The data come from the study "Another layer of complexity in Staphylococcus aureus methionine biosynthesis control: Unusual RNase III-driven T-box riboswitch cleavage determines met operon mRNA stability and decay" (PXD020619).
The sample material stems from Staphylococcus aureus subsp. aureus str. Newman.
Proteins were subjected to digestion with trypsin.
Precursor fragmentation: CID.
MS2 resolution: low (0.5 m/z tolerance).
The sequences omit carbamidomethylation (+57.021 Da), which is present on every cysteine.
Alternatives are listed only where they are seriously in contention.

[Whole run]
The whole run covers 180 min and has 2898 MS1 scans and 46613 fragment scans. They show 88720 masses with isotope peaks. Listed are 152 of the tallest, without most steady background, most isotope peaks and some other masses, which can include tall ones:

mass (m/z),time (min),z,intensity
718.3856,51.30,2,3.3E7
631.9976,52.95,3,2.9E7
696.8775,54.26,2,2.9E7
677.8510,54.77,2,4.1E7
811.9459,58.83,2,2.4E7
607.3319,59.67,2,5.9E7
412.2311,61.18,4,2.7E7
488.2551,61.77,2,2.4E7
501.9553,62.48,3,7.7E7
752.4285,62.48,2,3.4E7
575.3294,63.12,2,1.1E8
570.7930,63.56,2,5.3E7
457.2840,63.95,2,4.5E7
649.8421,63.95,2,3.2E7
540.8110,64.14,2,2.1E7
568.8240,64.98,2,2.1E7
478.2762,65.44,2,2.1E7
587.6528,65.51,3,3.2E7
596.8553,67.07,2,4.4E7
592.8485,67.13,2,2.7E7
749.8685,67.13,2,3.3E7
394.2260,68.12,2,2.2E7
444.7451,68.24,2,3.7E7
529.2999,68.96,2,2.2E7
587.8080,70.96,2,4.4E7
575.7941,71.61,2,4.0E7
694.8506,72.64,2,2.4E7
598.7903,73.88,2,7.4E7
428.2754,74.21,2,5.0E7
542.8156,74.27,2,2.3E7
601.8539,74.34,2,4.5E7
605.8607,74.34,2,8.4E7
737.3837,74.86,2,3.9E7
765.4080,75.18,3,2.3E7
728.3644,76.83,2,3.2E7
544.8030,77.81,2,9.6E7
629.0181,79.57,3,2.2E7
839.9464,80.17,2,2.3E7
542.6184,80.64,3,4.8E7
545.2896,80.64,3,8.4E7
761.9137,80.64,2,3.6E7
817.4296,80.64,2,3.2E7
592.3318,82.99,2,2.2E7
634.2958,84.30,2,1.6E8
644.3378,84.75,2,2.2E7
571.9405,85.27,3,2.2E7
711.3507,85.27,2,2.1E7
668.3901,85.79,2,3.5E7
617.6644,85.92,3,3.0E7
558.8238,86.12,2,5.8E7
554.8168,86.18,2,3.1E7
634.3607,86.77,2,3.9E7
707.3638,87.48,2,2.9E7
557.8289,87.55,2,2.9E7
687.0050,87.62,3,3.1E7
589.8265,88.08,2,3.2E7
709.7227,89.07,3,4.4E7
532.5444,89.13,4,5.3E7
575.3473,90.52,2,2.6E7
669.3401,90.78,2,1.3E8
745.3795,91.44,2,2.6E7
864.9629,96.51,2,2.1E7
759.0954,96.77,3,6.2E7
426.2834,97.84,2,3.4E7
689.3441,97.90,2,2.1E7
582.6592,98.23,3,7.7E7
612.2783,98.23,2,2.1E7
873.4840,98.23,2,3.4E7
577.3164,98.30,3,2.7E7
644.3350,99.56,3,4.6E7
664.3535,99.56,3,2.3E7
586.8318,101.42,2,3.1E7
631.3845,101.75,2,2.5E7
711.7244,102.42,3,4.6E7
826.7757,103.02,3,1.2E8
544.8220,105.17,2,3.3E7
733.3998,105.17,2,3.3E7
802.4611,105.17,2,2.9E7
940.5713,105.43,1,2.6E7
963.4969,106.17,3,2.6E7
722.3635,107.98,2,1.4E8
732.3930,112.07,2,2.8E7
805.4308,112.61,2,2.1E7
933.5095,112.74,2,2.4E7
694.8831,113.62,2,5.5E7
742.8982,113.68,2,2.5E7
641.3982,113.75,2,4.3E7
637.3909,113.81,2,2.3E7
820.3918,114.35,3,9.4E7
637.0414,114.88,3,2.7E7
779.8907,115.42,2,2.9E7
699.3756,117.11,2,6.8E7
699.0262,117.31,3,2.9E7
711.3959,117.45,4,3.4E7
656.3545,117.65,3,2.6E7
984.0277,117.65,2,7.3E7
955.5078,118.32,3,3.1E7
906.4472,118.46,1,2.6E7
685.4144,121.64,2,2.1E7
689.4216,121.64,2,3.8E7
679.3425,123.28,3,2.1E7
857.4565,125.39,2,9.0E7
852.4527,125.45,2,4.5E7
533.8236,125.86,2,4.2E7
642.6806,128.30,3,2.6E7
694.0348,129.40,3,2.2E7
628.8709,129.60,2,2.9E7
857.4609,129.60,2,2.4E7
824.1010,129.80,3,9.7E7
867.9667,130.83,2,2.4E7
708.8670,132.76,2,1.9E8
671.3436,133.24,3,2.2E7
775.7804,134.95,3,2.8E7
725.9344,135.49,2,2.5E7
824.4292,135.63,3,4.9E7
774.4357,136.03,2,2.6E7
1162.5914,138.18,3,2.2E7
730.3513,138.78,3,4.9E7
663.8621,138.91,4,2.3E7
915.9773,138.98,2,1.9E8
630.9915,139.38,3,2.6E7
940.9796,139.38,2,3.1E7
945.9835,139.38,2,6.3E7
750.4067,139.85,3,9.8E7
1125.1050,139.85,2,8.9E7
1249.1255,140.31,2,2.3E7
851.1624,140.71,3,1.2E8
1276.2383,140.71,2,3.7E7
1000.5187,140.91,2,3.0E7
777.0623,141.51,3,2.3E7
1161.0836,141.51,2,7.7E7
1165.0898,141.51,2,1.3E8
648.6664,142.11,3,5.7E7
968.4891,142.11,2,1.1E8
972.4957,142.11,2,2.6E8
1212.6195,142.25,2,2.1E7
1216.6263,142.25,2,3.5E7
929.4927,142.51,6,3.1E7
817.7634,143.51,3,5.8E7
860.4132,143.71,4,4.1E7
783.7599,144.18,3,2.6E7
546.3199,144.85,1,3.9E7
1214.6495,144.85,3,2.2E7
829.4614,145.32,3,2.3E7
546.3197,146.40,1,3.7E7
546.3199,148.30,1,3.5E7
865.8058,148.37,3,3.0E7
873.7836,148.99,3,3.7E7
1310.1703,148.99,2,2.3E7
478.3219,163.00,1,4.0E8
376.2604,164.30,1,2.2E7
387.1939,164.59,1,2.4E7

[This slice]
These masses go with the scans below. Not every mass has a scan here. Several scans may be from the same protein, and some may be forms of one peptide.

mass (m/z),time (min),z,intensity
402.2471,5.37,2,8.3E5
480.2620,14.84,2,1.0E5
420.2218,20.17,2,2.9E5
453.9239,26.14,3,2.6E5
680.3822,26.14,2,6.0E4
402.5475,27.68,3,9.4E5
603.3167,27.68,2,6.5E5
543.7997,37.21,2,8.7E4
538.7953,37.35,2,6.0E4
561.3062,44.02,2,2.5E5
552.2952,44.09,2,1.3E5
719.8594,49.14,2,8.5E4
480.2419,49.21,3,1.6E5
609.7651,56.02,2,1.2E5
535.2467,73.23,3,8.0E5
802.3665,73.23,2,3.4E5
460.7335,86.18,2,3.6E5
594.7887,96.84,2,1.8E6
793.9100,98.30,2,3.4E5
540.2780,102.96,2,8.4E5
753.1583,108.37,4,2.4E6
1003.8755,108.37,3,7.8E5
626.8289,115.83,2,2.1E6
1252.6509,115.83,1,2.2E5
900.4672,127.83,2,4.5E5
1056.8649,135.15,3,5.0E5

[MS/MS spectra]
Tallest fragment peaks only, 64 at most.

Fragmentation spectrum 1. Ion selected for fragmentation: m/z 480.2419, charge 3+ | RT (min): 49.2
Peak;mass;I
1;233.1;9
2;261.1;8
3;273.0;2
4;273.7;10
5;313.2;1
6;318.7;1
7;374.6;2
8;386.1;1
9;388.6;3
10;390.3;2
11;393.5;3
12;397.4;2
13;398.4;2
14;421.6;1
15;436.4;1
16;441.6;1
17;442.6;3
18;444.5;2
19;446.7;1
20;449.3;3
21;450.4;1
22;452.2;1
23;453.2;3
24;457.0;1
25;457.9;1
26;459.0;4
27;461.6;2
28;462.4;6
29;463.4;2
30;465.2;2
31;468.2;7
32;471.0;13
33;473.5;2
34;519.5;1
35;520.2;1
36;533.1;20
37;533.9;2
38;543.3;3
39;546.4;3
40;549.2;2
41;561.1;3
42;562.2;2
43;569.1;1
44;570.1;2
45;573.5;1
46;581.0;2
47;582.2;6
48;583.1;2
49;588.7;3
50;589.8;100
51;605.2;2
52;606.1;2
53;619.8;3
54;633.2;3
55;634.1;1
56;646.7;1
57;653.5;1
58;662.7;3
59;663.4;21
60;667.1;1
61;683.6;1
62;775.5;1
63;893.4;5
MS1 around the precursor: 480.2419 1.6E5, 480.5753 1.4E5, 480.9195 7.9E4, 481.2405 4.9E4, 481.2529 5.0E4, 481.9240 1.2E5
Peptide call: IFICEDDPK[Label:13C(6)15N(2)]QR[Label:13C(6)15N(4)], probability 0.99
Protein: Accessory gene regulator protein A (agrA, P0A0I7)
Annotated peaks: 233.1 a2, 261.1 b2, 273.7 y4²⁺, 449.3 y3, 453.2 y7²⁺, 533.1 y8²⁺, 546.4 y4, 589.8 y9²⁺, 663.4 b5 or y10²⁺, 893.4 b7

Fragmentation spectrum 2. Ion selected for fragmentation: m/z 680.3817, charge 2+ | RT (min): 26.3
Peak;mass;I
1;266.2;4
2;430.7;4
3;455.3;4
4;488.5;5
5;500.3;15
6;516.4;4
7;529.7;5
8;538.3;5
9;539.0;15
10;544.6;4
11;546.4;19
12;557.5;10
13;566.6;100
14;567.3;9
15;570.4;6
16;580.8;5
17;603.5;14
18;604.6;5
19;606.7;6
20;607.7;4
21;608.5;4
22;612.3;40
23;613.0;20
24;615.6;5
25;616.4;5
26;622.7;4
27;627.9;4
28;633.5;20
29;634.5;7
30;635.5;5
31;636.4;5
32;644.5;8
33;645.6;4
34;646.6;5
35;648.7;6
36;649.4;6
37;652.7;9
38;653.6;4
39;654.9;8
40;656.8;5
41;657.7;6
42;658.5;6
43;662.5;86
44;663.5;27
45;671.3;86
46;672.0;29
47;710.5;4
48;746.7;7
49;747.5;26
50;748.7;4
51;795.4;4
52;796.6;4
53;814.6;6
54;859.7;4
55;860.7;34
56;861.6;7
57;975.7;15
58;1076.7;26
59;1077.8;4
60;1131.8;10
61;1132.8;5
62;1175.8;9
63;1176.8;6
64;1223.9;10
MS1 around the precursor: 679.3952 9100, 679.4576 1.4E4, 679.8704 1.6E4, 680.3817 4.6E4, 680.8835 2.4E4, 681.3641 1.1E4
Peptide call: K[Label:13C(6)15N(2)]FTDLNSPQK[Label:13C(6)15N(2)]R[Label:13C(6)15N(4)], probability 0.99
Protein: Small ribosomal subunit protein uS12 (rpsL, A6QEJ7)
Annotated peaks: 266.2 b2-H2O, 488.5 y8²⁺, 500.3 b4, 539.0 y9²⁺, 546.4 y4, 603.5 y10-H2O²⁺, 612.3 y10²⁺, 615.6 y5-H2O, 633.5 y5, 634.5 y5 isotope, 671.3 precursor-H2O²⁺, 710.5 b6-NH3, 747.5 y6, 748.7 y6 isotope, 796.6 b7-H2O, 814.6 b7, 860.7 y7, 861.6 y7 isotope, 975.7 y8, 1076.7 y9, 1077.8 y9 isotope, 1175.8 b10, 1176.8 b10 isotope, 1223.9 y10

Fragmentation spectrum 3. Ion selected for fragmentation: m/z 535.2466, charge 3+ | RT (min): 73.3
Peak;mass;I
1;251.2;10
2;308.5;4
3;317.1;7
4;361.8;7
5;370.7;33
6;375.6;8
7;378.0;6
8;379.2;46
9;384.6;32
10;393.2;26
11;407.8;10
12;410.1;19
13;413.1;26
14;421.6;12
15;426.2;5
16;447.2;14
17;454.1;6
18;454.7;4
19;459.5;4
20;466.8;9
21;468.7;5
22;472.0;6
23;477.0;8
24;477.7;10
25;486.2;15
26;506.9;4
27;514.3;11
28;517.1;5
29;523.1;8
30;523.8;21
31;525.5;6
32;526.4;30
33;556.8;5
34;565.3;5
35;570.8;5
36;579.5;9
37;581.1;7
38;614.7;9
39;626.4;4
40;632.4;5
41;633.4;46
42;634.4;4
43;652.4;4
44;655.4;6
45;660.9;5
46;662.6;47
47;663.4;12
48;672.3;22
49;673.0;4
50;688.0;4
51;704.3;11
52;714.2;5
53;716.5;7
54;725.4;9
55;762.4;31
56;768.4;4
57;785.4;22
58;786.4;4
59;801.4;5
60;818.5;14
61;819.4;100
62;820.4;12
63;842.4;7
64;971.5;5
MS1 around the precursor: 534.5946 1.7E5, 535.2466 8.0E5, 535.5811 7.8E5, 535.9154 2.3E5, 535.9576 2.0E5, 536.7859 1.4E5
Peptide call: AFHSDNLGEWYEK[Label:13C(6)15N(2)], probability 0.99
Protein: Ornithine aminotransferase 2 (rocD2, P60297)
Annotated peaks: 393.2 b7²⁺, 410.1 y6²⁺, 421.6 b8²⁺, 447.2 y3, 466.8 y7²⁺, 486.2 b9²⁺, 523.8 y8²⁺, 579.5 b10²⁺, 633.4 y4, 634.4 y4 isotope, 660.9 b11²⁺, 672.3 b6, 725.4 b12²⁺, 762.4 y5, 768.4 b7-NH3, 785.4 b7, 786.4 b7 isotope, 801.4 y6-H2O, 819.4 y6, 820.4 y6 isotope, 842.4 b8, 971.5 b9

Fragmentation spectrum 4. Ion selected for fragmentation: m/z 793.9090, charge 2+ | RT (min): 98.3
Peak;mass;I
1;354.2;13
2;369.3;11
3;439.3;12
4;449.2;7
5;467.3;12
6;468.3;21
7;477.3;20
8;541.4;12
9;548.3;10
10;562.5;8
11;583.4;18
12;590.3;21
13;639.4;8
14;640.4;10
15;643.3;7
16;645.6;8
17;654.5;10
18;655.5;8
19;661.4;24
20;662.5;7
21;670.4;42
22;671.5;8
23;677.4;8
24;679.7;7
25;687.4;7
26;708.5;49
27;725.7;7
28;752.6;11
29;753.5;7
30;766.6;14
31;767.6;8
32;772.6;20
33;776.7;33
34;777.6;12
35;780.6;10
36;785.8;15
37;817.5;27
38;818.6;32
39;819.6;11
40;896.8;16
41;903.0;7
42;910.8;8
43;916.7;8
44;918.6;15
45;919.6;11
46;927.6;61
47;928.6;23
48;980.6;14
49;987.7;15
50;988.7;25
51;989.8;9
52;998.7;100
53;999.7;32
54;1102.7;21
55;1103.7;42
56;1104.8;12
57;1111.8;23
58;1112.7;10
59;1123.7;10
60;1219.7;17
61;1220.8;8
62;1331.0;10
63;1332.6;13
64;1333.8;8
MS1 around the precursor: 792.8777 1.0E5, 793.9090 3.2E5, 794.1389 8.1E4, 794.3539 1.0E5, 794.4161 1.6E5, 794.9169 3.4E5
Peptide call: EQNIDGIYLGTIDK[Label:13C(6)15N(2)], probability 0.75
Protein: Acetyltransferase, GNAT family protein (NWMN_2468, A0A0H3KIZ5), if the peptide is right
Annotated peaks: 354.2 b3-H2O, 467.3 b4-H2O or y4-NH3, 468.3 b4-NH3, 541.4 y5, 583.4 b5-NH3, 639.4 b6-H2O, 640.4 b6-NH3, 654.5 y6, 817.5 y7, 916.7 b8-NH3, 987.7 y9, 1102.7 y10, 1103.7 b10, 1104.8 b10 isotope

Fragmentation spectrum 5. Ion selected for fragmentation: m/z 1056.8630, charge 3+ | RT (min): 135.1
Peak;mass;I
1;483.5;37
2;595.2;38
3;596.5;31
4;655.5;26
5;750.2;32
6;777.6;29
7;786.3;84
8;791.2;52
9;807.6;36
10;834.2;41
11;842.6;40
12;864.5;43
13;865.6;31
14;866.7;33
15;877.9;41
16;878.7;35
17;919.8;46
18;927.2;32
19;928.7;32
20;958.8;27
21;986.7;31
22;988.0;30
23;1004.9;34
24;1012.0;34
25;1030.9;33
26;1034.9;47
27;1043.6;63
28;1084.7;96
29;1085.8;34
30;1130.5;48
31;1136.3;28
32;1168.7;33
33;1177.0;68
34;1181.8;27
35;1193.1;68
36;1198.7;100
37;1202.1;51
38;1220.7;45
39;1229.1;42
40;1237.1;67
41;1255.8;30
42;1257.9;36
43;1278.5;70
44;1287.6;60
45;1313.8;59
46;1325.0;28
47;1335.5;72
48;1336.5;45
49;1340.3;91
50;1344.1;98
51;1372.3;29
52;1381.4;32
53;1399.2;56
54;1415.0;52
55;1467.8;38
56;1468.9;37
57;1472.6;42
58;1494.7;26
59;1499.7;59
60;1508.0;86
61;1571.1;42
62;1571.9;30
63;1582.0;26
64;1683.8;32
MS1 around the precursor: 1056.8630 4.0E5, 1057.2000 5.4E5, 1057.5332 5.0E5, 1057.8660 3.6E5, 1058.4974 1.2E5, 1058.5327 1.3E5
Peptide call: NYIMIEEK[Label:13C(6)15N(2)]PMEIALATDNPYEVLEQAK[Label:13C(6)15N(2)], probability 0.90
Protein: Accessory gene regulator protein A (agrA, P0A0I7)
Annotated peaks: 483.5 y4, 596.5 y5, 786.3 b13²⁺, 842.6 b14²⁺, 927.2 y24³⁺, 928.7 b16²⁺, 958.8 y25-H2O³⁺, 1084.7 y9, 1085.8 y9 isotope, 1181.8 y10-NH3, 1198.7 y10, 1257.9 b10, 1313.8 y11, 1344.1 b23²⁺, 1415.0 y12, 1472.6 b25²⁺, 1508.0 b26²⁺, 1582.0 y14-NH3, 1683.8 b14

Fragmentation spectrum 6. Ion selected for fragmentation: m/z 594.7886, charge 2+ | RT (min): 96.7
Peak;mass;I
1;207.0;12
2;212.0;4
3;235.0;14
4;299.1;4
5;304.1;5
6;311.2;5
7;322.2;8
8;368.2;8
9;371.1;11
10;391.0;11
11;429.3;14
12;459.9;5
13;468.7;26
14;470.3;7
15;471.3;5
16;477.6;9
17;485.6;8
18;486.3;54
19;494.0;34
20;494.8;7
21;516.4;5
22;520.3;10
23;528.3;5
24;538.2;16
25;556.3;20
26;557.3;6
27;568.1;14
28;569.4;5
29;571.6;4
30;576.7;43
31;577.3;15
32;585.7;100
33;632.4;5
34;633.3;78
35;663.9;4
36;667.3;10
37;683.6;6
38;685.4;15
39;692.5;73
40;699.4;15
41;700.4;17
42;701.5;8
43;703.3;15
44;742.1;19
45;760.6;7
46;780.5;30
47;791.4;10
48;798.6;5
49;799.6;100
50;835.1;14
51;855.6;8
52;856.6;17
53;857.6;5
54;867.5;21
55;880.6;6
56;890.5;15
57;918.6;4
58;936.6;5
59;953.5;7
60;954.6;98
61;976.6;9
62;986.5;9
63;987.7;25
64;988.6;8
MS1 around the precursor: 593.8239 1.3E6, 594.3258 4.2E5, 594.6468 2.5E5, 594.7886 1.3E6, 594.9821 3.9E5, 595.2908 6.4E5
Peptide call: YASSFFGPFR[Label:13C(6)15N(4)], probability 0.99
Protein: Delta-aminolevulinic acid dehydratase (hemB, P0C1R9)
Annotated peaks: 304.1 b3-H2O, 322.2 b3, 429.3 y3, 486.3 y4, 528.3 a5, 538.2 b5-H2O, 556.3 b5, 557.3 b5 isotope, 585.7 precursor-H2O²⁺, 633.3 y5, 685.4 b6-H2O, 703.3 b6, 780.5 y6, 867.5 y7, 936.6 y8-H2O, 954.6 y8, 986.5 b9-H2O

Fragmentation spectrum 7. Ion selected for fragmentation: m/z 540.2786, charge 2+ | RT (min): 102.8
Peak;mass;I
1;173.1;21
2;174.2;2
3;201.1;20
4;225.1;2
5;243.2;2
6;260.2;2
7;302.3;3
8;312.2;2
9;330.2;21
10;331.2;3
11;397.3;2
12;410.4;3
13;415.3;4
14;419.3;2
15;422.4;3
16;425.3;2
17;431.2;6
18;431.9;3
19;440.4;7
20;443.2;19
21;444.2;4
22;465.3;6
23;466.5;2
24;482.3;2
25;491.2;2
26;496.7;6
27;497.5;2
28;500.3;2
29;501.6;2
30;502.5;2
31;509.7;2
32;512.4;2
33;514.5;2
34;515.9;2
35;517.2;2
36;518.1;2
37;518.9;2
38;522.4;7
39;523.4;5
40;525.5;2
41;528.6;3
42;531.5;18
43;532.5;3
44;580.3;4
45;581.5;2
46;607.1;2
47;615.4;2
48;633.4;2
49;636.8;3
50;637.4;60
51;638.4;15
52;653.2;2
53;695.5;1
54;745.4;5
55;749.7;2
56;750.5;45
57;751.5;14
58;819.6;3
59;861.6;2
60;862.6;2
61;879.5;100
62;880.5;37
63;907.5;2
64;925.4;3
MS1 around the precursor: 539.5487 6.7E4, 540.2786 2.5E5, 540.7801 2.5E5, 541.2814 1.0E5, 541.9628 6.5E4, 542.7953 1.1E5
Peptide call: SLELGDYFK[Label:13C(6)15N(2)], probability 0.99
Protein: Ornithine aminotransferase 2 (rocD2, P60297)
Annotated peaks: 173.1 a2, 201.1 b2, 330.2 b3, 415.3 a4, 440.4 y7²⁺, 443.2 b4, 444.2 b4 isotope, 465.3 y3, 466.5 y3 isotope, 482.3 b5-H2O, 500.3 b5, 531.5 precursor-H2O²⁺, 580.3 y4, 581.5 y4 isotope, 615.4 b6, 637.4 y5, 638.4 y5 isotope, 750.5 y6, 751.5 y6 isotope, 879.5 y7, 880.5 y7 isotope, 925.4 b8

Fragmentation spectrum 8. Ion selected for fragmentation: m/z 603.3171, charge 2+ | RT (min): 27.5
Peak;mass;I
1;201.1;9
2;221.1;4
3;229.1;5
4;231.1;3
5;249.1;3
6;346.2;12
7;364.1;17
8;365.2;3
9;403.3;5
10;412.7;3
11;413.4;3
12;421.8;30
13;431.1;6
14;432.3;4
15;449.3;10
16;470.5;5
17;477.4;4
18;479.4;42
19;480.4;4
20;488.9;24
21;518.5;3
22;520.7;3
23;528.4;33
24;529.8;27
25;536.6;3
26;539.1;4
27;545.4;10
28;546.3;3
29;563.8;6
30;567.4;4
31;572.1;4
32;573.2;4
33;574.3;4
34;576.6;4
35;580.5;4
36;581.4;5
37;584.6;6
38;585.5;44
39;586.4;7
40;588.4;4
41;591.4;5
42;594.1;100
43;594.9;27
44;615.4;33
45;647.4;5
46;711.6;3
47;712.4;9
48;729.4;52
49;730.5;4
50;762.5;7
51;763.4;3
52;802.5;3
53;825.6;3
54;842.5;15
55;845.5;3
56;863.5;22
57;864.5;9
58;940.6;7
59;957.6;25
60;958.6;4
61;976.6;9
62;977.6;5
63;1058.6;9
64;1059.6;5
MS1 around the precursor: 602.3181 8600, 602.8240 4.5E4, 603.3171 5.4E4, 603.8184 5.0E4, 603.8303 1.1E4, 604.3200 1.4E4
Peptide call: FTDLNSPQKR, probability 0.99
Protein: Small ribosomal subunit protein uS12 (rpsL, A6QEJ7)
Annotated peaks: 221.1 a2, 231.1 b2-H2O, 249.1 b2, 346.2 b3-H2O, 364.1 b3, 421.8 y7²⁺, 449.3 a4, 477.4 b4, 479.4 y8²⁺, 528.4 y4, 529.8 y9²⁺, 574.3 b5-NH3, 591.4 b5, 594.1 precursor-H2O²⁺, 615.4 y5, 712.4 y6-NH3, 729.4 y6, 730.5 y6 isotope, 825.6 y7-NH3, 842.5 y7, 940.6 y8-NH3, 957.6 y8, 958.6 y8 isotope, 1058.6 y9, 1059.6 y9 isotope

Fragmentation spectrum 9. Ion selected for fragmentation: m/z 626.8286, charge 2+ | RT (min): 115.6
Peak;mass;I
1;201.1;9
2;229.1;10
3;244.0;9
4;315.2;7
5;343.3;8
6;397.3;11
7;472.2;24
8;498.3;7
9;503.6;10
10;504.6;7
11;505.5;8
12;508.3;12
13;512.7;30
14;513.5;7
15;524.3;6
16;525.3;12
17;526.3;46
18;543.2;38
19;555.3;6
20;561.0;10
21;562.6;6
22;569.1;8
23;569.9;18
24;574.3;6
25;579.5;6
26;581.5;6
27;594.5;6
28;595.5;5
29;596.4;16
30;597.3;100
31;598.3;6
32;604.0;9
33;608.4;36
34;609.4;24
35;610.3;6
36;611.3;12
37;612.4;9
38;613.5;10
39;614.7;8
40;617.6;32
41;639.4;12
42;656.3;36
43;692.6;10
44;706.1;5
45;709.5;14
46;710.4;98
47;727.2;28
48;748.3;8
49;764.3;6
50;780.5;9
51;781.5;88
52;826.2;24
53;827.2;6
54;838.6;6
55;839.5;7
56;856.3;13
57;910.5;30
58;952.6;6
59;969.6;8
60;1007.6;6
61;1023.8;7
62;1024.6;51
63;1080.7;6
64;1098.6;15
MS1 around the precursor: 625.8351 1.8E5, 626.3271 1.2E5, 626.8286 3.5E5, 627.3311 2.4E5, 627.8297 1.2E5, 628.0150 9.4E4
Peptide call: DLNEAIAELEK[Label:13C(6)15N(2)], probability 0.99
Protein: Acid sugar phosphatase (nagD, Q99VE8)
Annotated peaks: 201.1 a2, 229.1 b2, 315.2 a3, 343.3 b3, 397.3 y3, 472.2 b4, 508.3 y4-H2O, 525.3 b5-H2O, 526.3 y4, 543.2 b5, 579.5 y5-H2O, 597.3 y5, 598.3 y5 isotope, 617.6 precursor-H2O²⁺, 639.4 b6-NH3, 656.3 b6, 710.4 y6, 781.5 y7, 839.5 b8-NH3, 856.3 b8, 910.5 y8, 952.6 b9-NH3, 969.6 b9, 1007.6 y9-NH3, 1024.6 y9, 1098.6 b10

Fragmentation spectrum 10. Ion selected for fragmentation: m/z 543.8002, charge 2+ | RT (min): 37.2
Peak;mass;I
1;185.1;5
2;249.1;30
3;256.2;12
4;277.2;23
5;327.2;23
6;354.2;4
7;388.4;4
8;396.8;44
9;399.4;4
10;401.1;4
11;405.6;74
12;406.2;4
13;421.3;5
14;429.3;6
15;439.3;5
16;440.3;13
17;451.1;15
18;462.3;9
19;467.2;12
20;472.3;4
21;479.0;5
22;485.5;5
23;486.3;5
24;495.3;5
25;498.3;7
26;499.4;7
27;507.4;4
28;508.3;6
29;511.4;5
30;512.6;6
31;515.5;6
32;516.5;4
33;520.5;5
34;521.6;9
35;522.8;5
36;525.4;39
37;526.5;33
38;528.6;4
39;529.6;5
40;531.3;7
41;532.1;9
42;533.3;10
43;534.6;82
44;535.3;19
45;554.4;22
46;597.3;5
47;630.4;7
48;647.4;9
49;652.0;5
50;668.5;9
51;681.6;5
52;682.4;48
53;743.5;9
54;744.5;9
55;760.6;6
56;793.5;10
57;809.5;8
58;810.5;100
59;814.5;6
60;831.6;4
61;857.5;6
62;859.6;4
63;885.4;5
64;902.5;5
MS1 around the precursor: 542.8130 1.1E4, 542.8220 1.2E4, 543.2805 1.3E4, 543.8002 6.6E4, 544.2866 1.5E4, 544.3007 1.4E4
Peptide call: YIQQNLAAR[Label:13C(6)15N(4)], probability 0.99
Protein: Uncharacterized protein (NWMN_0619, A0A0H3K6L6)
Annotated peaks: 185.1 y1, 249.1 a2, 256.2 y2, 277.2 b2, 327.2 y3, 405.6 y7²⁺, 440.3 y4, 462.3 y8²⁺, 533.3 b4, 534.6 precursor-H2O²⁺, 554.4 y5, 630.4 b5-NH3, 647.4 b5, 682.4 y6, 743.5 b6-NH3, 760.6 b6, 793.5 y7-NH3, 810.5 y7, 814.5 b7-NH3, 831.6 b7, 902.5 b8

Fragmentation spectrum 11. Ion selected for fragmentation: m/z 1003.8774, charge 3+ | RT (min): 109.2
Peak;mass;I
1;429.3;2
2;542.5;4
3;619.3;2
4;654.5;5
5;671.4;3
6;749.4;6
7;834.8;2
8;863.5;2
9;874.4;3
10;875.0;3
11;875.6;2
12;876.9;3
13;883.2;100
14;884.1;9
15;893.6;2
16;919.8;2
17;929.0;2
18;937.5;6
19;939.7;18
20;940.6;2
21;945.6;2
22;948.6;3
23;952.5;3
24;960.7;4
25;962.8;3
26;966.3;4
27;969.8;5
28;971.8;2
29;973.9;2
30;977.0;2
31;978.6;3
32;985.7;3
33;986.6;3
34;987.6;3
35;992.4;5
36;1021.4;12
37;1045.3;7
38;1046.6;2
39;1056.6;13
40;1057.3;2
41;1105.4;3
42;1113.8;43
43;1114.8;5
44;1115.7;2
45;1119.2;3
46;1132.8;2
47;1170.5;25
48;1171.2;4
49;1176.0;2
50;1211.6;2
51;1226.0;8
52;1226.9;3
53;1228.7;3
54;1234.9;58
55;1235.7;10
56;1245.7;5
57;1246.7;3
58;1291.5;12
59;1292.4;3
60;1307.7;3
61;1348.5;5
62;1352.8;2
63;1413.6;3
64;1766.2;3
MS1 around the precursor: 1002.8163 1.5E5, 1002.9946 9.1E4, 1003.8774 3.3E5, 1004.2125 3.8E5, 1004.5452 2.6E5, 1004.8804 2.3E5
Peptide call: LSNNIEINAYIPGIGHNLQEHSVVLVR[Label:13C(6)15N(4)], probability 0.99
Protein: Small ribosomal subunit protein uS12 (rpsL, A6QEJ7)
Annotated peaks: 429.3 b4, 542.5 b5, 654.5 b6-NH3, 671.4 b6, 834.8 y15²⁺, 883.2 y16²⁺, 939.7 y17²⁺, 948.6 y8, 952.5 b9-NH3, 969.8 b9, 1021.4 y18²⁺, 1056.6 y19²⁺, 1113.8 y20²⁺, 1132.8 b10, 1170.5 y21²⁺, 1228.7 b11-NH3, 1234.9 y22²⁺, 1245.7 b11, 1246.7 b11 isotope, 1291.5 y23²⁺, 1348.5 y24²⁺, 1413.6 b26²⁺

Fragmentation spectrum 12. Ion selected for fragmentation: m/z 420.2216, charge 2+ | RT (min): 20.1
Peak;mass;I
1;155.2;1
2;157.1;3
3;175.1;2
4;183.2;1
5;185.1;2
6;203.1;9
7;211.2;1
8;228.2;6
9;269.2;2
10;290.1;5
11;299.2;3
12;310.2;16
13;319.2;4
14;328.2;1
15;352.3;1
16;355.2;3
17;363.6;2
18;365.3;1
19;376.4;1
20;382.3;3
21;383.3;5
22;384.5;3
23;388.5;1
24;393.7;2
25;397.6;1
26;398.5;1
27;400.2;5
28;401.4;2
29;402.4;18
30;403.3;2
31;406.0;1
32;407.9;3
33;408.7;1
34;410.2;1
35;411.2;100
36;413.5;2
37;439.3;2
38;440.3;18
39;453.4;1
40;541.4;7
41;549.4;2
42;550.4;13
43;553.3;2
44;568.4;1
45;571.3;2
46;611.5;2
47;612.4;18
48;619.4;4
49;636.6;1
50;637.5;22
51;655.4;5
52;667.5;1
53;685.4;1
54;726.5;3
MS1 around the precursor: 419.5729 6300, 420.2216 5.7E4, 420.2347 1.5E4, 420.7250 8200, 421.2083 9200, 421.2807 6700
Peptide call: SDSPALNK[Label:13C(6)15N(2)], probability 0.99
Protein: Small ribosomal subunit protein uS12 (rpsL, A6QEJ7)
Annotated peaks: 185.1 b2-H2O, 203.1 b2, 290.1 b3, 310.2 y6-H2O²⁺, 319.2 y6²⁺, 382.3 y3, 411.2 precursor-H2O²⁺, 440.3 b5-H2O, 550.4 y5, 553.3 b6-H2O, 619.4 y6-H2O, 637.5 y6

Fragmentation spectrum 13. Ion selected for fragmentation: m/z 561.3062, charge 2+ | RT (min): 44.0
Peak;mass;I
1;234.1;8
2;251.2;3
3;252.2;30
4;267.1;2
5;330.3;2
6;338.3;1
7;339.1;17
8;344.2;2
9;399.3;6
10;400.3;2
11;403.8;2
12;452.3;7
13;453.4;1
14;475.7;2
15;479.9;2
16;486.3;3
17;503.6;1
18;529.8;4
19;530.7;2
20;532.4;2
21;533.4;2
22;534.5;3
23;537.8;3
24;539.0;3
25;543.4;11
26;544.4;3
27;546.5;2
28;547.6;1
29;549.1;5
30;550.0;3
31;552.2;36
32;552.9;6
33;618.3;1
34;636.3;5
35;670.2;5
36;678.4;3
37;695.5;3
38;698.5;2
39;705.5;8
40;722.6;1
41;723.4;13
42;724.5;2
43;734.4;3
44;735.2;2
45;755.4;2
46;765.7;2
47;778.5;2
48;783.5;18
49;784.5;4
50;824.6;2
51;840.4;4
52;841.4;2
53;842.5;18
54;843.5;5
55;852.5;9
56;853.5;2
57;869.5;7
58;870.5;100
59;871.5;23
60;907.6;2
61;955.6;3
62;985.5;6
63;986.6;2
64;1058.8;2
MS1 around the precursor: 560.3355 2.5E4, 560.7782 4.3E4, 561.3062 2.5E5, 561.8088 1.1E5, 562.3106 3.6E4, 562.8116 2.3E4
Peptide call: R[Label:13C(6)15N(4)]GDLPSSFPK[Label:13C(6)15N(2)], probability 0.99
Protein: Acetyltransferase, GNAT family protein (NWMN_2468, A0A0H3KIZ5)
Annotated peaks: 234.1 y2-H2O, 252.2 y2, 339.1 b3, 399.3 y3, 400.3 y3 isotope, 452.3 b4, 453.4 b4 isotope, 486.3 y4, 552.2 precursor-H2O²⁺, 636.3 b6, 705.5 b7-H2O, 723.4 b7, 724.5 b7 isotope, 783.5 y7, 784.5 y7 isotope, 842.5 a8, 852.5 b8-H2O, 853.5 b8-H2O isotope, 870.5 b8, 871.5 b8 isotope, 955.6 y9

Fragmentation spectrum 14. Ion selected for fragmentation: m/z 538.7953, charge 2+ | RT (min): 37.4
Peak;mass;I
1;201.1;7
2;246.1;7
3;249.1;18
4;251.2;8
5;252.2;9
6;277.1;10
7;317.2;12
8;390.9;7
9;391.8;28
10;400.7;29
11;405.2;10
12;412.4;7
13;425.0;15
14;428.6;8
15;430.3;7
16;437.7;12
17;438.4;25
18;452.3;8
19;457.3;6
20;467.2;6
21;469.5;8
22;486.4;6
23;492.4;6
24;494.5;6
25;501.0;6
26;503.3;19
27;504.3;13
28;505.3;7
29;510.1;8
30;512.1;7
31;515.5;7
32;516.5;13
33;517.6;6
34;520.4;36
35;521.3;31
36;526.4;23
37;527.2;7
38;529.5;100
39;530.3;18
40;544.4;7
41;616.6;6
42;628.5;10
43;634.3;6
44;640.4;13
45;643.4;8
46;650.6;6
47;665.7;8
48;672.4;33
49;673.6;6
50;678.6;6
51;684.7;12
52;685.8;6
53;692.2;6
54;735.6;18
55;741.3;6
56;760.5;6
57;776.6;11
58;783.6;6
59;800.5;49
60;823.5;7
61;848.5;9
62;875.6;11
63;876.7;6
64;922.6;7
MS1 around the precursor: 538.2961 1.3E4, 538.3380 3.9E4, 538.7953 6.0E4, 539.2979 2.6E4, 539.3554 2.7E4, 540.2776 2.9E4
Compared with scan 10, the neutral mass is about 10.01 Da lighter. The peaks in common include scan 10's b2. Moved by the same mass: that scan's y2 to 246.1, y3 to 317.2, y4 to 430.3, y5 to 544.4, y6 to 672.4.
Peptide call: YIQQNLAAR, probability 0.99
Protein: Uncharacterized protein (NWMN_0619, A0A0H3K6L6)
Annotated peaks: 246.1 y2, 249.1 a2, 277.1 b2, 317.2 y3, 400.7 y7²⁺, 405.2 b3, 430.3 y4, 457.3 y8²⁺, 529.5 precursor-H2O²⁺, 544.4 y5, 672.4 y6, 800.5 y7

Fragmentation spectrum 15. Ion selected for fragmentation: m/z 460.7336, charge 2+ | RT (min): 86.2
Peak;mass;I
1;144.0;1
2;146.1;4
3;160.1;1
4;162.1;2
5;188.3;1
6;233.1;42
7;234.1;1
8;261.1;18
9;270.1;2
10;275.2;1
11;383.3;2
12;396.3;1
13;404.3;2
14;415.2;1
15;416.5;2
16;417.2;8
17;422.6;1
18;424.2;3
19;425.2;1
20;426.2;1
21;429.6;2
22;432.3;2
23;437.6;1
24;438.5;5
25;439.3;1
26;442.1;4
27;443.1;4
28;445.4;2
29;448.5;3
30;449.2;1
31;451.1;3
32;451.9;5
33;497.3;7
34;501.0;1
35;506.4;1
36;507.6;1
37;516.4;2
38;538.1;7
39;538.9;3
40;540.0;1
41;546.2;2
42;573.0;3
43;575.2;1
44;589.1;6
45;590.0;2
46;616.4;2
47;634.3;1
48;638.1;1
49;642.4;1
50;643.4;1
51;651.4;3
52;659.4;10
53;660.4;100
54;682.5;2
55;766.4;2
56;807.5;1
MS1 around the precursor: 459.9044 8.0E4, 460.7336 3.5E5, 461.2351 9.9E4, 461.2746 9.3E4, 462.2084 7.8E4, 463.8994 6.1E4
Peptide call: NFEFIDK[Label:13C(6)15N(2)], probability 0.45
Protein: Glycerol-3-phosphate permease-like protein (R4X2V3), if the peptide is right
Annotated peaks: 270.1 y2, 451.9 precursor-H2O²⁺, 651.4 b5, 659.4 y5, 766.4 b6

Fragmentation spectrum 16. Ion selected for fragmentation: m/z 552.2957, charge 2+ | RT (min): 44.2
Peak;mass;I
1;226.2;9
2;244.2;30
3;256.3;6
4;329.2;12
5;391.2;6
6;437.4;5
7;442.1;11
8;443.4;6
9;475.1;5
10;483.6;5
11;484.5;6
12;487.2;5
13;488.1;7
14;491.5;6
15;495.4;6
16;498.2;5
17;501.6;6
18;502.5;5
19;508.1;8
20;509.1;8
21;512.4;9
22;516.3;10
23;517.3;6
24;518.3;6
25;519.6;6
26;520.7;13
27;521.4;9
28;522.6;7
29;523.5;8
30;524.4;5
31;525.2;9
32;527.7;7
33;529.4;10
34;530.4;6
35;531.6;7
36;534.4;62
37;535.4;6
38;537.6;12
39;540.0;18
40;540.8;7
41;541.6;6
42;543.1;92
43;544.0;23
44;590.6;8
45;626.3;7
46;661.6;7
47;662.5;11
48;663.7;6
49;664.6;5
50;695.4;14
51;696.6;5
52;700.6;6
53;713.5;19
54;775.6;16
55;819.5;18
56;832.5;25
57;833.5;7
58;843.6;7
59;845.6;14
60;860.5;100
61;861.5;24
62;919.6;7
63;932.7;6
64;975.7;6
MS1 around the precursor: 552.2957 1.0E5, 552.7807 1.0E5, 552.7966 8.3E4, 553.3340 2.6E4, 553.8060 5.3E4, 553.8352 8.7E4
Peptide call: RGDLPSSFPK, probability 0.95
Protein: Acetyltransferase, GNAT family protein (NWMN_2468, A0A0H3KIZ5)
Annotated peaks: 226.2 y2-H2O, 244.2 y2, 329.2 b3, 391.2 y3, 543.1 precursor-H2O²⁺, 662.5 y6, 663.7 y6 isotope, 695.4 b7-H2O, 696.6 b7-H2O isotope, 713.5 b7, 775.6 y7, 832.5 a8, 843.6 b8-NH3, 860.5 b8, 861.5 b8 isotope

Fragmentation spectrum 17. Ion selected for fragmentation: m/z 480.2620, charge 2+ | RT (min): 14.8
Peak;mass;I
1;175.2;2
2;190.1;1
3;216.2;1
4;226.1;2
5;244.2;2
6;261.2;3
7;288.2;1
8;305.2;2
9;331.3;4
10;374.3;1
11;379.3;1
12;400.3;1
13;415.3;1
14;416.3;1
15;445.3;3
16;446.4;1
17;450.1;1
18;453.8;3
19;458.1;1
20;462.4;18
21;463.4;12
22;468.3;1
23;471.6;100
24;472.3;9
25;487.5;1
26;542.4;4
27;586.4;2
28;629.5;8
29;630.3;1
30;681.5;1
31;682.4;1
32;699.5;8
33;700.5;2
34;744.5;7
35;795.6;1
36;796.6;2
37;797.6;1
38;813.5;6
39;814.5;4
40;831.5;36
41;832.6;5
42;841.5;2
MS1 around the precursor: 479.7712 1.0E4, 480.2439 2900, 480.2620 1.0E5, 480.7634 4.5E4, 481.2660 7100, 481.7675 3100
Peptide call: KSDSPALNK, probability 0.99
Protein: Small ribosomal subunit protein uS12 (rpsL, A6QEJ7)
Annotated peaks: 261.2 y2, 331.3 b3, 445.3 y4, 446.4 y4 isotope, 471.6 precursor-H2O²⁺, 542.4 y5, 586.4 b6, 629.5 y6, 630.3 y6 isotope, 699.5 b7, 700.5 b7 isotope, 744.5 y7, 796.6 b8-NH3, 797.6 b8-NH3 isotope, 831.5 y8, 832.6 y8 isotope

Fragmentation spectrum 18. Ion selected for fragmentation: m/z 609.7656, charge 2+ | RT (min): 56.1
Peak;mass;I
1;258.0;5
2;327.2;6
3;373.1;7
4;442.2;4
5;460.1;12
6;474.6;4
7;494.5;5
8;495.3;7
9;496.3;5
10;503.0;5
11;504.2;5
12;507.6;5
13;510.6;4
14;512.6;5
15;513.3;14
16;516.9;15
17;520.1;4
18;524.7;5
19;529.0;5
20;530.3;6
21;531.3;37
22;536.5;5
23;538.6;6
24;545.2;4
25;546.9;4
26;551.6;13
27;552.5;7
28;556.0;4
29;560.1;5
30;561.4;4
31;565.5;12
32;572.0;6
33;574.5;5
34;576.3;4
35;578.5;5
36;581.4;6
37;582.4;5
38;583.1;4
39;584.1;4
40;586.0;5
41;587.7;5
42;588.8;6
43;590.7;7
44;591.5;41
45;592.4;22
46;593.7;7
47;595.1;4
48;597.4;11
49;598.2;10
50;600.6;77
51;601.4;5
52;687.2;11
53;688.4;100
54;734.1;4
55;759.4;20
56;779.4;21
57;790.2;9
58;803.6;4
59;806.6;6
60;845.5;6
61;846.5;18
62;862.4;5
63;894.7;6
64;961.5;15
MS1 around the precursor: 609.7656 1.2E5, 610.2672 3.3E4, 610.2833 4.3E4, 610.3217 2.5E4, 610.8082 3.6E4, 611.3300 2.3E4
Peptide call: DAADSAPSFGDR[Label:13C(6)15N(4)], probability 0.99
Protein: Delta-aminolevulinic acid dehydratase (hemB, P0C1R9)
Annotated peaks: 373.1 b4, 442.2 b5-H2O, 460.1 b5, 504.2 y4, 513.3 b6-H2O, 516.9 y10²⁺, 531.3 b6, 591.5 y5, 600.6 precursor-H2O²⁺, 688.4 y6, 759.4 y7, 846.5 y8, 862.4 b9, 961.5 y9

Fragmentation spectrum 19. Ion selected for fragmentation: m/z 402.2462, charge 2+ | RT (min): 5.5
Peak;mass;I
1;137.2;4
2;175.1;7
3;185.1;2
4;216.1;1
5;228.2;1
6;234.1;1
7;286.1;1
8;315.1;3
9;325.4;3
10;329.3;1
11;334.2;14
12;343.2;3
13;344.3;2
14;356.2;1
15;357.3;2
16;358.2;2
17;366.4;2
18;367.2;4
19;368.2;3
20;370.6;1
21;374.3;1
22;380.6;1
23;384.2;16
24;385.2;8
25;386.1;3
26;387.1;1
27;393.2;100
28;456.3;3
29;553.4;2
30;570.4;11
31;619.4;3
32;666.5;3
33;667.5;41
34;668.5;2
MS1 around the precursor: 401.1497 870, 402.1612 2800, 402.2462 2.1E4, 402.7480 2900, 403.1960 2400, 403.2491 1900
Peptide call: K[Label:13C(6)15N(2)]PNSALR[Label:13C(6)15N(4)], probability 0.90; K[Label:13C(6)15N(2)]PNASLR[Label:13C(6)15N(4)], probability 0.05
Two adjacent residues could be the other way round.
Protein: Small ribosomal subunit protein uS12 (rpsL, A6QEJ7)
Annotated peaks for the leading candidate: 185.1 y1, 334.2 y6²⁺, 393.2 precursor-H2O²⁺, 456.3 y4, 553.4 y5-NH3, 570.4 y5, 619.4 b6, 667.5 y6, 668.5 y6 isotope

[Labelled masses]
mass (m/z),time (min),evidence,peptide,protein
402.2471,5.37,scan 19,K[Label:13C(6)15N(2)]PNSALR[Label:13C(6)15N(4)],rpsL
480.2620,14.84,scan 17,KSDSPALNK,rpsL
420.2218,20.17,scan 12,SDSPALNK[Label:13C(6)15N(2)],rpsL
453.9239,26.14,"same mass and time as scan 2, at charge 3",K[Label:13C(6)15N(2)]FTDLNSPQK[Label:13C(6)15N(2)]R[Label:13C(6)15N(4)],rpsL
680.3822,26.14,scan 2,K[Label:13C(6)15N(2)]FTDLNSPQK[Label:13C(6)15N(2)]R[Label:13C(6)15N(4)],rpsL
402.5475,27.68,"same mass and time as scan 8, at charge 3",FTDLNSPQKR,rpsL
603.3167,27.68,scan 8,FTDLNSPQKR,rpsL
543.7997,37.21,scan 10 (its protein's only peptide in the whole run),YIQQNLAAR[Label:13C(6)15N(4)],Uncharacterized protein (A0A0H3K6L6) (rests on one peptide)
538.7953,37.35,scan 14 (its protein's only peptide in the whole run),YIQQNLAAR,Uncharacterized protein (A0A0H3K6L6) (rests on one peptide)
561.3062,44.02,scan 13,R[Label:13C(6)15N(4)]GDLPSSFPK[Label:13C(6)15N(2)],"Acetyltransferase, GNAT family protein (A0A0H3KIZ5)"
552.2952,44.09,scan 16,RGDLPSSFPK,"Acetyltransferase, GNAT family protein (A0A0H3KIZ5)"
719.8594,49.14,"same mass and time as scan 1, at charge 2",IFICEDDPK[Label:13C(6)15N(2)]QR[Label:13C(6)15N(4)],agrA
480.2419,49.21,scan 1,IFICEDDPK[Label:13C(6)15N(2)]QR[Label:13C(6)15N(4)],agrA
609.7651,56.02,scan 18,DAADSAPSFGDR[Label:13C(6)15N(4)],hemB
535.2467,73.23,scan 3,AFHSDNLGEWYEK[Label:13C(6)15N(2)],rocD2
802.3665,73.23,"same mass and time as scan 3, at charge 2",AFHSDNLGEWYEK[Label:13C(6)15N(2)],rocD2
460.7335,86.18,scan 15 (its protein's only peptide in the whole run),NFEFIDK[Label:13C(6)15N(2)] (only a guess),"Glycerol-3-phosphate permease-like protein (R4X2V3), if the peptide is right (rests on one peptide)"
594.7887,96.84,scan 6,YASSFFGPFR[Label:13C(6)15N(4)],hemB
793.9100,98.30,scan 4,EQNIDGIYLGTIDK[Label:13C(6)15N(2)] (uncertain),"Acetyltransferase, GNAT family protein (A0A0H3KIZ5), if the peptide is right"
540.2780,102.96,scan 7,SLELGDYFK[Label:13C(6)15N(2)],rocD2
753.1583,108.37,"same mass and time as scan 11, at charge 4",LSNNIEINAYIPGIGHNLQEHSVVLVR[Label:13C(6)15N(4)],rpsL
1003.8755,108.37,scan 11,LSNNIEINAYIPGIGHNLQEHSVVLVR[Label:13C(6)15N(4)],rpsL
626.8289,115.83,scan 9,DLNEAIAELEK[Label:13C(6)15N(2)],nagD
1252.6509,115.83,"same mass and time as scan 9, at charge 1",DLNEAIAELEK[Label:13C(6)15N(2)],nagD
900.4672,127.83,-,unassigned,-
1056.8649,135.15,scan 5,NYIMIEEK[Label:13C(6)15N(2)]PMEIALATDNPYEVLEQAK[Label:13C(6)15N(2)],agrA

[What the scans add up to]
- Scans 1 and 5: 2 peptides of Accessory gene regulator protein A (agrA, P0A0I7). These scans cover residues 3-13 and 22-48 of its 238 residues.
- Scans 2, 8, 11, 12, 17 and 19: 6 peptides of Small ribosomal subunit protein uS12 (rpsL, A6QEJ7). These scans cover residues 18-26, 34-44, 57-63 and 70-96 of its 137 residues.
- Scans 3 and 7: 2 peptides of Ornithine aminotransferase 2 (rocD2, P60297). These scans cover residues 78-90 and 312-320 of its 396 residues.
- Scans 6 and 18: 2 peptides of Delta-aminolevulinic acid dehydratase (hemB, P0C1R9). These scans cover residues 196-217 of its 323 residues.